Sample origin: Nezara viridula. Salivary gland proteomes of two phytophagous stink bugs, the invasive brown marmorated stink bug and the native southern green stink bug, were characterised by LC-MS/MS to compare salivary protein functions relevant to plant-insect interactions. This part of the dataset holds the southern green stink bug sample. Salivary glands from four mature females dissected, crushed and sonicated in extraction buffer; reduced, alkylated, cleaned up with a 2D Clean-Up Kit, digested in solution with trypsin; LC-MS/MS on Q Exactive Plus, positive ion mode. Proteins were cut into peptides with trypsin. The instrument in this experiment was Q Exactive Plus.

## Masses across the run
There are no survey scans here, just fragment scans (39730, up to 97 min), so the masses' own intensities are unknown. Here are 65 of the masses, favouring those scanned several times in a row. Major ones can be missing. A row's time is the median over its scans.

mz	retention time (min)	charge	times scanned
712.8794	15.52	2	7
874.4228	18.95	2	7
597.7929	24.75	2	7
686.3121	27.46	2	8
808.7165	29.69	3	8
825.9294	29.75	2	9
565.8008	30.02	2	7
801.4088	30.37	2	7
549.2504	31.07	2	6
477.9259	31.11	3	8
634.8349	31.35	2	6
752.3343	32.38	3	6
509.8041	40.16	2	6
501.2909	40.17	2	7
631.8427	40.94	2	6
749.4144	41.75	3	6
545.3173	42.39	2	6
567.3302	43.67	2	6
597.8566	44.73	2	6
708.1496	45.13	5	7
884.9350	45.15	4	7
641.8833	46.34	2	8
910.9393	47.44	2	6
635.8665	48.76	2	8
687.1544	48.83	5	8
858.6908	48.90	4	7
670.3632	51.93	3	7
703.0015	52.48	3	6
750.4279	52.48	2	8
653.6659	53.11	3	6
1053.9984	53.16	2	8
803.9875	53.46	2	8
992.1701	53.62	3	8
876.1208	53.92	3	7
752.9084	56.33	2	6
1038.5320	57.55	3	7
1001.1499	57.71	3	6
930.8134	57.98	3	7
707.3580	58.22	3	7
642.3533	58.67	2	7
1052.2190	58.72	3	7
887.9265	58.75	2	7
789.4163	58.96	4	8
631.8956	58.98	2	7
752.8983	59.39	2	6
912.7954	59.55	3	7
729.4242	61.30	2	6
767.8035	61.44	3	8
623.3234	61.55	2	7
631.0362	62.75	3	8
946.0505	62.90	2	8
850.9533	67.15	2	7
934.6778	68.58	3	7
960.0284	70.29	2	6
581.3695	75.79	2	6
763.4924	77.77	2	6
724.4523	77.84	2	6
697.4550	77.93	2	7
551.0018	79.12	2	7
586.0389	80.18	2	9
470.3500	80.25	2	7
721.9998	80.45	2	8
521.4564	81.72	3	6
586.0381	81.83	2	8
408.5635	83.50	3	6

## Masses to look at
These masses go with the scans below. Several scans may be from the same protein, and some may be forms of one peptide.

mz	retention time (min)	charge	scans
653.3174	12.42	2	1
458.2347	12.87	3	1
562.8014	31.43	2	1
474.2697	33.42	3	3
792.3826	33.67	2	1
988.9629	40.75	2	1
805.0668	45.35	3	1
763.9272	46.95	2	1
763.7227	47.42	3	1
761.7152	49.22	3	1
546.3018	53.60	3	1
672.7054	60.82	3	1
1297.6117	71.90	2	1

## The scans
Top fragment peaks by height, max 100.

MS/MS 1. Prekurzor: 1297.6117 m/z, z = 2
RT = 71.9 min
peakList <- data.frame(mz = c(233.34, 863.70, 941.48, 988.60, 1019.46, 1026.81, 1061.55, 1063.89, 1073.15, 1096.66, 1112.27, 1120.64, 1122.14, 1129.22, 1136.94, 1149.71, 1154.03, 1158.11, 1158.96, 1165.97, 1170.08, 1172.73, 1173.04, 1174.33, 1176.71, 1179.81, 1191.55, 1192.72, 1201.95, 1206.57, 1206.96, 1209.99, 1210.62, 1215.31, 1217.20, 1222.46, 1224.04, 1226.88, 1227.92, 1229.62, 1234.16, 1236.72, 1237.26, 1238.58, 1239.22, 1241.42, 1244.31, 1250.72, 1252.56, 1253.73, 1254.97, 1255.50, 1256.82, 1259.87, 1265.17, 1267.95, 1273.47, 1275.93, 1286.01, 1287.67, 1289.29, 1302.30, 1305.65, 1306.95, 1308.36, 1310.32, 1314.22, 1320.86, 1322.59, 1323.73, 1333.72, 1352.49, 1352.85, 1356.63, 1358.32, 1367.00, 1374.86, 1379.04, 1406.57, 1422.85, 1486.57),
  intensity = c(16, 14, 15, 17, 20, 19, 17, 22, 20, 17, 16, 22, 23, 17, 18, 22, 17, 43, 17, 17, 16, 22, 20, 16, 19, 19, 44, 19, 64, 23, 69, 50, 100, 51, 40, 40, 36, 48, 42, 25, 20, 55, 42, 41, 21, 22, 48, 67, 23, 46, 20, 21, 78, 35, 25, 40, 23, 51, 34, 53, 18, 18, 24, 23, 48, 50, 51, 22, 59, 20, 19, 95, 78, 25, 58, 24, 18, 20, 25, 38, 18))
Assigned peaks: none made
Sequences that fit: none found

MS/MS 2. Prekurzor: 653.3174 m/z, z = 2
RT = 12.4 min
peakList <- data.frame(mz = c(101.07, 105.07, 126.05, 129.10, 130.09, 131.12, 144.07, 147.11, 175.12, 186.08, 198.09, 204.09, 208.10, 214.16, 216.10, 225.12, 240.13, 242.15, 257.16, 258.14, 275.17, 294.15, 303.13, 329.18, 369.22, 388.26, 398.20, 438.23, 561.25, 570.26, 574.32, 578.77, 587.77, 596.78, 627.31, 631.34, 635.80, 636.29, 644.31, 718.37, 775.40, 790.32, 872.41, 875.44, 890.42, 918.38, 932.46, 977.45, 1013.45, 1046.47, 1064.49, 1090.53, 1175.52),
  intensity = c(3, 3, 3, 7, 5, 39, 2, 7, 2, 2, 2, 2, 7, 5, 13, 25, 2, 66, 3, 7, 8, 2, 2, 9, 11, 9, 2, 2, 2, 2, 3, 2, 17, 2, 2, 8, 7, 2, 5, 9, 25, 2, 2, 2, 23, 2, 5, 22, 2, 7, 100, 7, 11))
Assigned peaks:
y1 +K	147.11
y2 +Q	275.17
y3 +I	388.26
y5 +GE	574.32
y6 +G	631.34
y7 +S	718.37
y8 +G	775.40
y9 +N(+0.98)	890.42
y10 +S	977.45
y11 +S	1064.49
y12++ +Q	596.78
b2 +IQ	242.15
b3 +S	329.18
b10	918.38
y1-H2O	129.10
y1-NH3	130.09
y2-H2O	257.16
y2-NH3	258.14
y9-H2O	872.41
y11-H2O	1046.47
y12-NH3	1175.52
y12-H2O++	587.77
b2-NH3	225.12
b4-H2O	398.20
b11-H2O	1013.45
a2	214.16
parent-H2O++	644.31
int(QS-H2O)	198.09
int(QS)	216.10
int(QSS)	303.13
Q immonium	101.07
Sequences that fit:
#1 IQSSN(+0.98)GSGGEIQK 99%

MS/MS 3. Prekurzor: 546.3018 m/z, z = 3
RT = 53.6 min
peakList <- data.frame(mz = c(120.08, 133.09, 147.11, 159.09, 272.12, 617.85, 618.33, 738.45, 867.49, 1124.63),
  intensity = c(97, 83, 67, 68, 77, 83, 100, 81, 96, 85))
Assigned peaks:
y1 +K	147.11
y6	738.45
y7 +E	867.49
y10 +SGL	1124.63
b3 +GDV	272.12
y11-H2O++	617.85
y11-NH3++	618.33
Sequences that fit:
#1 GDVIQSGLEDILHIK 90%

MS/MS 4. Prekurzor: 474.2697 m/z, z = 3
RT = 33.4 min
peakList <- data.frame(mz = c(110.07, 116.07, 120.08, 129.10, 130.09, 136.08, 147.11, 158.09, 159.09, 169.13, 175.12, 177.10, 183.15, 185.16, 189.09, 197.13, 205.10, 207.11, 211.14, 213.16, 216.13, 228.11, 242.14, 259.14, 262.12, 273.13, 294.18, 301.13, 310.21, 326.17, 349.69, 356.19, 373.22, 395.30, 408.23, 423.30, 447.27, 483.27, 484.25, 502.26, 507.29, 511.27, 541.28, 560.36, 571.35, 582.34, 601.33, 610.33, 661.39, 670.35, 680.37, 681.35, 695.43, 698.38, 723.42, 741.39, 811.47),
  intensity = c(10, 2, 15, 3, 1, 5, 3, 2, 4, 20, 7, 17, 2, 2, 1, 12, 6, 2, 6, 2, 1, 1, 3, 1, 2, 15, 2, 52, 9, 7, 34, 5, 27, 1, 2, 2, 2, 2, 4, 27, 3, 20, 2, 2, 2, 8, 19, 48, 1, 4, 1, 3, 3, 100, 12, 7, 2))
Assigned peaks: none made
Sequences that fit: no confident match

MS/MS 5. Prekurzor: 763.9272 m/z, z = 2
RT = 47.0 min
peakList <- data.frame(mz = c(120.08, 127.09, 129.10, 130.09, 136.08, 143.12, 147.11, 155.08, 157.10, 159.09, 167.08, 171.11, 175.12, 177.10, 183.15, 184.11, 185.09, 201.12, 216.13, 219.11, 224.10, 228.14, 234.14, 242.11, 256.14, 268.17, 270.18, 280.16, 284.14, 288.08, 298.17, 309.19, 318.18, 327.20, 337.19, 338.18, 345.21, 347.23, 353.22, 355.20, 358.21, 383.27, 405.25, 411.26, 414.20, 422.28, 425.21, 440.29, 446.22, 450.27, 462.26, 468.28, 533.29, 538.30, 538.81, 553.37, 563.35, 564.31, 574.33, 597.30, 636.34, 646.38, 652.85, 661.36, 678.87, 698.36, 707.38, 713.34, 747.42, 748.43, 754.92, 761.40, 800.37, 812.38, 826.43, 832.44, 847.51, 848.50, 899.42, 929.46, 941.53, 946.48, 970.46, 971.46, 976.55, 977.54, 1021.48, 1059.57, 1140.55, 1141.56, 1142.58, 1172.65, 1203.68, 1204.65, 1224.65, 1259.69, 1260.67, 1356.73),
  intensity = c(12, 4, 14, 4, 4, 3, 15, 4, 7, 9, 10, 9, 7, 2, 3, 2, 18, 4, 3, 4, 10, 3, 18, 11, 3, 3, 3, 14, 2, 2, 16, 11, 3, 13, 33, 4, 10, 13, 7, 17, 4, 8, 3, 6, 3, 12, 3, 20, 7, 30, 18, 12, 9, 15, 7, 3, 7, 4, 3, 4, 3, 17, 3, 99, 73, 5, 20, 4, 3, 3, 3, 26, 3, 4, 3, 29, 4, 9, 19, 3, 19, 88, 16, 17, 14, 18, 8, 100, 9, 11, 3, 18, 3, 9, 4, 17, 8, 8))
Assigned peaks:
y1 +K	147.11
y2 +S	234.14
y3 +L	347.23
y4 +D	462.26
y5 +A	533.29
y6 +L	646.38
y7 +D	761.40
y8 +A	832.44
y9 +N	946.48
y10 +L	1059.57
y11 +I	1172.65
y12 +S	1259.69
y13 +P	1356.73
y13++	678.87
y14++ +G	707.38
b2 +IG	171.11
b3 +P	268.17
b4 +S	355.20
b5 +I	468.28
y1-H2O	129.10
y1-NH3	130.09
y2-H2O	216.13
y9-NH3	929.46
b4-H2O	337.19
b5-H2O	450.27
b6-H2O	563.35
b8-H2O	748.43
b10-H2O	976.55
b10-NH3	977.54
a2	143.12
a4	327.20
a5	440.29
parent-H2O++	754.92
int(GP-CO)	127.09
int(GP)	155.08
int(PS-CO)	157.10
int(PS-H2O)	167.08
int(PS)	185.09
int(SI)	201.12
int(GPS-H2O)	224.10
int(LN)	228.14
int(GPS)	242.11
int(PSI-H2O)	280.16
int(PSI)	298.17
int(PSIL)	411.26
int(LNAD)	414.20
Sequences that fit:
#1 IGPSILNADLADLSK 99%
Likely interfering peptide: IPNNVPLVEVAGIASNTSTAYR, 3+, precursor 762.74. Ions: y1 175.12, y2 338.18, b5 538.30, y5 597.30, y7 812.38, b8 847.51, y8 899.42, y9 970.46, b12 1203.68

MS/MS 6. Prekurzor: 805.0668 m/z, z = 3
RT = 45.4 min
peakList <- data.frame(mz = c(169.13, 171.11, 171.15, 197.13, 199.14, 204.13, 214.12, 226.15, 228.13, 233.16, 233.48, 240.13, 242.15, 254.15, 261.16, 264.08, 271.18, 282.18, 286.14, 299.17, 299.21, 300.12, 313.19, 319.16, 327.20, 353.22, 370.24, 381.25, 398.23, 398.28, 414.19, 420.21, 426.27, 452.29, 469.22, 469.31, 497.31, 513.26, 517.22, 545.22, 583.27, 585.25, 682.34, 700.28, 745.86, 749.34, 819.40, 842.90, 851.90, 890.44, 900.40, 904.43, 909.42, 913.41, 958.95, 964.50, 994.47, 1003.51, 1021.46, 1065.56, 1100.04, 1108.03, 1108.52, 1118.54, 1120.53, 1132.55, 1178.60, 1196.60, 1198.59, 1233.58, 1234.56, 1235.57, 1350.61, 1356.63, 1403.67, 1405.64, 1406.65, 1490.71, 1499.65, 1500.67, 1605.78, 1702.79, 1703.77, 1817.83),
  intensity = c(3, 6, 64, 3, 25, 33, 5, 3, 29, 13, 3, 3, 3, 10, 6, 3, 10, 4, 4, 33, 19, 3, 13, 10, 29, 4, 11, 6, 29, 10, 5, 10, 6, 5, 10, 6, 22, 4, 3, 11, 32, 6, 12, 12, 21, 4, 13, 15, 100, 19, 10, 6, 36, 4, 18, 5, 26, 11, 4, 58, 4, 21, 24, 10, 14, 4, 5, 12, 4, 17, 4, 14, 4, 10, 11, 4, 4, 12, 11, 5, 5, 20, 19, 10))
Assigned peaks:
y2 +GK	204.13
y3 +D	319.16
y4 +T	420.21
y5 +Y	583.27
y6 +V	682.34
y7 +H	819.40
y8 +A	890.44
y9 +I	1003.51
y10 +D	1118.54
y11 +D	1233.58
y13 +GL	1403.67
y14 +S	1490.71
y14++	745.86
y16 +PD	1702.79
y16++	851.90
y17 +D	1817.83
y17++	909.42
y18++ +V	958.95
y19++ +A	994.47
y22++ +GGL	1108.03
b2 +VV	199.14
b4 +GG	313.19
b5 +L	426.27
b6 +A	497.31
y16-H2O++	842.90
y17-H2O++	900.40
a2	171.15
a5	398.28
a6	469.31
int(GL)	171.11
int(VGG)	214.12
int(GGL)	228.13
int(GLA)	242.15
int(AVD)	286.14
int(GGLA)	299.17
int(PDS)	300.12
int(VGGL)	327.20
int(PDSGLD)	585.25
Sequences that fit:
#1 VVGGLAVDPDSGLDDIAHVYTDGK 99%

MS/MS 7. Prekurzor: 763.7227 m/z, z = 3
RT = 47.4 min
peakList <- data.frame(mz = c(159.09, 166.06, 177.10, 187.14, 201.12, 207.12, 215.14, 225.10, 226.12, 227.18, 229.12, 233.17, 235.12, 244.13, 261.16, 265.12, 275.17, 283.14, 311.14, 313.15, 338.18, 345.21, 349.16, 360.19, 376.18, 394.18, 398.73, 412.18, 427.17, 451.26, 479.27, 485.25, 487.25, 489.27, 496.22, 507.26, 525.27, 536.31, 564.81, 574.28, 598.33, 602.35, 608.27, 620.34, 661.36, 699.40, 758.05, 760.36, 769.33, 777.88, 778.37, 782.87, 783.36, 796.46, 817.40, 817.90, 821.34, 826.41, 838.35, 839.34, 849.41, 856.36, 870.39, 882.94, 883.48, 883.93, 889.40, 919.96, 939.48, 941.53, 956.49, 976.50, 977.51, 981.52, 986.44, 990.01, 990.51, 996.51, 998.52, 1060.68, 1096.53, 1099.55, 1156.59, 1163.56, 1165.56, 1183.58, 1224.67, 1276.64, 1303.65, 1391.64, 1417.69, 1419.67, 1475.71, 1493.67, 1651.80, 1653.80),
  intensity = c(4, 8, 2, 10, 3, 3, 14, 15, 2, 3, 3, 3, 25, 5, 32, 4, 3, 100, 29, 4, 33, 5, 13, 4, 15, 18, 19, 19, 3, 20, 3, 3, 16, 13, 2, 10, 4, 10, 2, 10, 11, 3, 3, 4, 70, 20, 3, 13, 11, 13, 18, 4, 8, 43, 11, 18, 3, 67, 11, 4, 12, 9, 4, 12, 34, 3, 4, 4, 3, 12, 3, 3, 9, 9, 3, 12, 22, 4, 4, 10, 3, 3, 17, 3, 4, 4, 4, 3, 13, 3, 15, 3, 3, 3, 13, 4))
Assigned peaks:
y2 +NK	261.16
y3 +D	376.18
y4 +L	489.27
y5 +L	602.35
y6 +P	699.40
y7 +P	796.46
y7++	398.73
y8 +S	883.48
y9 +D	998.52
y10 +T	1099.55
y11 +G	1156.59
y12 +F	1303.65
y13 +N	1417.69
y14++ +H	777.88
y15 +P	1651.80
y15++	826.41
y16++ +I	882.94
y17++ +L	939.48
y18++ +T	990.01
b2 +FY	311.14
b3 +T	412.18
b4 +L	525.27
y2-NH3	244.13
y15-H2O++	817.40
y15-NH3++	817.90
b3-H2O	394.18
b4-H2O	507.26
b5-H2O	620.34
a2	283.14
parent-NH3+++	758.05
int(TL-CO)	187.14
int(LD-CO)	201.12
int(PH-CO)	207.12
int(TL)	215.14
int(LI)	227.18
int(LD)	229.12
int(PH)	235.12
int(YT)	265.12
int(PHN)	349.16
int(PPLLD)	536.31
y18++ M+1	990.51
Sequences that fit:
#1 FYTLIPHNFGTDSPPLLDNK 99%

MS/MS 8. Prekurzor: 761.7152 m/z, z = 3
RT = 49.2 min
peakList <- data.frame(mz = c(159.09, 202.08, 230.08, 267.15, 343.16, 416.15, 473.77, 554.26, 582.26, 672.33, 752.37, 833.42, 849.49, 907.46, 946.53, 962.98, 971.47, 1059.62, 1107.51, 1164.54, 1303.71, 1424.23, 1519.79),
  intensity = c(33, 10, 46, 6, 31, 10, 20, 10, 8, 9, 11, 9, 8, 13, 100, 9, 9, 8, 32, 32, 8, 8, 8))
Assigned peaks:
y8	946.53
y8++	473.77
y9 +L	1059.62
y15++	833.42
b2 +ND	230.08
b3 +L	343.16
a2	202.08
Sequences that fit:
#1 NDLQFFESGDALPGFEQLKK 90%

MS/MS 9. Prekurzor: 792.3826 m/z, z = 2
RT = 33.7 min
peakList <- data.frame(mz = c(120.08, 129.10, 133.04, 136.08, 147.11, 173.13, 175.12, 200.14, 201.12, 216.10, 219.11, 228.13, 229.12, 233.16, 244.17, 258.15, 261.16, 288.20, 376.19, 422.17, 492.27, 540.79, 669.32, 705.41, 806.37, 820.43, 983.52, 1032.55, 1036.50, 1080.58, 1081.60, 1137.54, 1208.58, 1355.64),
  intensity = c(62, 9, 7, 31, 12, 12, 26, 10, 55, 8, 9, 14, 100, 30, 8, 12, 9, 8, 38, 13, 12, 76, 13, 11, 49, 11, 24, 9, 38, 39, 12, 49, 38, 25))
Assigned peaks:
y1 +K	147.11
y7	820.43
y9 +SE	1036.50
y10 +T	1137.54
y11 +A	1208.58
y12 +F	1355.64
b2 +VE	229.12
b3 +F	376.19
y1-H2O	129.10
y2-NH3	258.15
y12-H2O++	669.32
a2	201.12
int(VQ-CO)	200.14
int(FA)	219.11
int(VQ)	228.13
F immonium	120.08
Sequences that fit:
#1 VEFATSEDMSLVQK 90%

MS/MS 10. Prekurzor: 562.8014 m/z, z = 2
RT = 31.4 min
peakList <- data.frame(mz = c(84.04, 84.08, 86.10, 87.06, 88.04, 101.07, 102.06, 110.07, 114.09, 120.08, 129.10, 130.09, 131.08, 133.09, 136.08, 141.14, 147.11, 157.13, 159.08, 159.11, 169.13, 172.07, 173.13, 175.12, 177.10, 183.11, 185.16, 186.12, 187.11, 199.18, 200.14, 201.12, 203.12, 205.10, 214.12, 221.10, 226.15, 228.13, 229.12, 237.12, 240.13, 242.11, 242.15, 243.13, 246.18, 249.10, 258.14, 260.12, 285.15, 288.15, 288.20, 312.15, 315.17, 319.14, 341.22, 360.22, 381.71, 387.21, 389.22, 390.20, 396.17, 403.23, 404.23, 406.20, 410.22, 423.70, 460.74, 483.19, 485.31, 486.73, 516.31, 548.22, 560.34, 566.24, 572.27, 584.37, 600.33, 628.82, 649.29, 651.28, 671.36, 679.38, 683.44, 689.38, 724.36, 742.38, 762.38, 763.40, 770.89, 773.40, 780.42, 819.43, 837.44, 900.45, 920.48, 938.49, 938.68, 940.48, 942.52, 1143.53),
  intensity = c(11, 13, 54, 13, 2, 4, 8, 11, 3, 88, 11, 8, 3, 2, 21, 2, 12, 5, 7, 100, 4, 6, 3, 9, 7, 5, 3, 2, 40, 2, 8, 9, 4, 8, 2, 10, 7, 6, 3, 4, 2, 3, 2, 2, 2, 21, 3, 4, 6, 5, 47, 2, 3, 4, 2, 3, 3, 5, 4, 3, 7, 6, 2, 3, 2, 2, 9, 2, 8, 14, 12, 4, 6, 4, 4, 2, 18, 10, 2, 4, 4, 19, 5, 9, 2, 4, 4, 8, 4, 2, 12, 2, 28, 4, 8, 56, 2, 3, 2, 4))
Assigned peaks:
y1 +R	175.12
y2 +L	288.20
y3 +D	403.23
y4 +L	516.31
y5 +Y	679.38
y6 +T	780.42
y7 +G	837.44
y8 +T	938.49
b2 +SV	187.11
b3 +T	288.15
y6-NH3	763.40
y6-H2O++	381.71
y7-H2O	819.43
y7-H2O++	410.22
y8-H2O	920.48
y8-H2O++	460.74
a2	159.11
int(TG-CO)	131.08
int(TG)	159.08
int(VT-CO)	173.13
int(VT-H2O)	183.11
int(VT)	201.12
int(LD)	229.12
int(VTG-H2O)	240.13
int(TGT-H2O)	242.11
int(VTG)	258.14
int(TGT)	260.12
L/I immonium	86.10
D immonium	88.04
Y immonium	136.08
Sequences that fit:
#1 SVTGTYLDLR 99%
Likely interfering peptide: FGNIINEHYPLNEK, 3+, precursor 563.29. Ions: y1 147.11, b2 205.10, b3 319.14, y3 390.20, y5 600.33, y7 900.45

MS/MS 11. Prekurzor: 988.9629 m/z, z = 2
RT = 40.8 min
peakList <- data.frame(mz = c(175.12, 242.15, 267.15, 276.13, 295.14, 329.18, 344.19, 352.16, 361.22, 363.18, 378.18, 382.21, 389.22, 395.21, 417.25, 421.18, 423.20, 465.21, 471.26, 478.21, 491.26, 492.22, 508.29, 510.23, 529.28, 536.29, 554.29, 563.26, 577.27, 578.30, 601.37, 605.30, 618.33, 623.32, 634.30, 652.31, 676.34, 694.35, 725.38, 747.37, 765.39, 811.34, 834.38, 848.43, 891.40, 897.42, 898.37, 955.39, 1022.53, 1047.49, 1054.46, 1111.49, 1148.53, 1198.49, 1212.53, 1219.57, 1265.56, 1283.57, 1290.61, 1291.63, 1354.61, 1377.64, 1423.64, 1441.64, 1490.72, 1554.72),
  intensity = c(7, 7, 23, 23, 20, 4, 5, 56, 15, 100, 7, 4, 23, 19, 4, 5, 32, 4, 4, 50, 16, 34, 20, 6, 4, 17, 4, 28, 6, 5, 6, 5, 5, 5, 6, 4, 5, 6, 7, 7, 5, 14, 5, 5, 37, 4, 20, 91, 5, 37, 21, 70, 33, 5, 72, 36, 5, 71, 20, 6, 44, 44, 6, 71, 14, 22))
Assigned peaks: none made
Sequences that fit: no peptide assigned

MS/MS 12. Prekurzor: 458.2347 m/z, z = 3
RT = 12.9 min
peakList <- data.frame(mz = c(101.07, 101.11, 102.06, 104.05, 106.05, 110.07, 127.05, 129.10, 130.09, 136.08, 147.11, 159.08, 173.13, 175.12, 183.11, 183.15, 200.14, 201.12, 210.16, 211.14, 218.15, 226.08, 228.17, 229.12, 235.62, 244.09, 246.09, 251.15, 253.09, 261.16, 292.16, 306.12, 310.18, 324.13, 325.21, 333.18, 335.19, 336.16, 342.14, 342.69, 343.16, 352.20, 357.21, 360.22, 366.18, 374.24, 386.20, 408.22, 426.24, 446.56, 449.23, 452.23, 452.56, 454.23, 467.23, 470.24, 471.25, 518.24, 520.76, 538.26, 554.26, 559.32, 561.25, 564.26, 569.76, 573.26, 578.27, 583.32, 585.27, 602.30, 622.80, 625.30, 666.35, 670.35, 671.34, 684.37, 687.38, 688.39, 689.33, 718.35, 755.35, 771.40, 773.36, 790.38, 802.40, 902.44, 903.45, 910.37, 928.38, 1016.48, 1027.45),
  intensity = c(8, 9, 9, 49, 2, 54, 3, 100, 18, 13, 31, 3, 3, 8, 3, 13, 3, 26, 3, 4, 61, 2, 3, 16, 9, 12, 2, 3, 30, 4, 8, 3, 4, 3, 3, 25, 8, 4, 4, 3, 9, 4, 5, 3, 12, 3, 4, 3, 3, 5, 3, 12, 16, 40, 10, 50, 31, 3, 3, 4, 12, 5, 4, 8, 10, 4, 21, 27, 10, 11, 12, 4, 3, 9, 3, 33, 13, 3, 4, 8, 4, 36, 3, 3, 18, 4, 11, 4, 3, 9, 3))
Assigned peaks:
y1 +K	147.11
y2 +A	218.15
y3 +D	333.18
y4 +H	470.24
y4++	235.62
y5 +L	583.32
y5++	292.16
y6 +T	684.37
y6++	342.69
y7 +S	771.40
y7++	386.20
y8 +M	902.44
y9 +N	1016.48
y10++ +E	573.26
y11++ +V	622.80
b2 +KV	228.17
b3 +E	357.21
b4 +N	471.25
b5 +M	602.30
b6 +S	689.33
b7 +T	790.38
b8 +L	903.45
b8++	452.23
b9++ +H	520.76
b10++ +D	578.27
y1-H2O	129.10
y1-NH3	130.09
y2-H2O	200.14
y2-NH3	201.12
y6-H2O	666.35
y10-H2O++	564.26
b2-H2O	210.16
b2-NH3	211.14
b4-NH3	454.23
b5-NH3	585.27
b6-H2O++	336.16
b7-NH3	773.36
b10-NH3++	569.76
a1	101.11
parent-NH3+++	452.56
int(EN-H2O)	226.08
int(VE)	229.12
int(EN)	244.09
int(NM)	246.09
int(LH)	251.15
int(HD)	253.09
int(HDA)	324.13
int(VEN)	343.16
int(TLH)	352.20
int(LHD)	366.18
E immonium	102.06
M immonium	104.05
H immonium	110.07
Sequences that fit:
#1 KVENMSTLHDAK 99%

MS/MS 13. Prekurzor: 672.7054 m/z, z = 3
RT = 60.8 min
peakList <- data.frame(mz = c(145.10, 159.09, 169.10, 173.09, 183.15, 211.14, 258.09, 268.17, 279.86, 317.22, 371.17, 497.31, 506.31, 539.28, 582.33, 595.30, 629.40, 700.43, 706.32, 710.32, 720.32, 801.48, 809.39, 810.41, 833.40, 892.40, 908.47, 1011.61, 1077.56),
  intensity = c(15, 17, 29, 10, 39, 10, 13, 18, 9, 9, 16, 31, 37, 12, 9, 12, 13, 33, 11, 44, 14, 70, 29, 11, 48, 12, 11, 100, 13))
Assigned peaks:
y3 +AVK	317.22
y6 +AQI	629.40
y7 +A	700.43
y8 +T	801.48
y10 +PL	1011.61
y10++	506.31
b2 +AT	173.09
b6	706.32
b7 +W	892.40
y10-H2O++	497.31
a2	145.10
int(LP-CO)	183.15
int(LP)	211.14
int(PC(+57.02))	258.09
int(PC(+57.02)I)	371.17
int(PLTAAQ)	582.33
int(PC(+57.02)IYW)	720.32
int(PC(+57.02)IYWL)	833.40
W immonium	159.09
Sequences that fit:
#1 ATPC(+57.02)IYWLPLTAAQIAVK 90%

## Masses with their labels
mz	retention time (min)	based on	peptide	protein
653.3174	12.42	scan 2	IQSSN(+0.98)GSGGEIQK	RRM domain-containing protein (A0A9P0E005)
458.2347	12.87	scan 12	KVENMSTLHDAK	Poly [ADP-ribose] polymerase (A0A9P0E3Y9)
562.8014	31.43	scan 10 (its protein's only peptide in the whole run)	SVTGTYLDLR	Galactose mutarotase (A0A9P0MME8) (rests on one peptide)
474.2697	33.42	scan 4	not assigned	-
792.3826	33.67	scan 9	VEFATSEDMSLVQK	RRM domain-containing protein (A0A9P0E005)
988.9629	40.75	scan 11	not assigned	-
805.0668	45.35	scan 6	VVGGLAVDPDSGLDDIAHVYTDGK	Poly [ADP-ribose] polymerase (A0A9P0E3Y9)
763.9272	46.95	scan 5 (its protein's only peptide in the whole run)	IGPSILNADLADLSK	Ribulose-phosphate 3-epimerase (A0A9P0HR43) (rests on one peptide)
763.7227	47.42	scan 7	FYTLIPHNFGTDSPPLLDNK	Poly [ADP-ribose] polymerase (A0A9P0E3Y9)
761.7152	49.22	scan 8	NDLQFFESGDALPGFEQLKK	Poly [ADP-ribose] polymerase (A0A9P0E3Y9)
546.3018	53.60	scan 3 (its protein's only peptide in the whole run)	GDVIQSGLEDILHIK	oxaloacetate tautomerase (A0A9P0HA76) (rests on one peptide)
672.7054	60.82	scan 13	ATPC(+57.02)IYWLPLTAAQIAVK	RRM domain-containing protein (A0A9P0E005)
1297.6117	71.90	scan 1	not assigned	-

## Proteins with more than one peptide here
- Scans 2, 9 and 13: 3 peptides of RRM domain-containing protein (NEZAVI_LOCUS67, A0A9P0E005). These scans cover residues 162-174, 883-896 and 1008-1025 of its 1065 residues.
- Scans 6, 7, 8 and 12: 4 peptides of Poly [ADP-ribose] polymerase (NEZAVI_LOCUS1035, A0A9P0E3Y9). These scans cover residues 174-193, 523-546, 596-607 and 730-749 of its 1012 residues.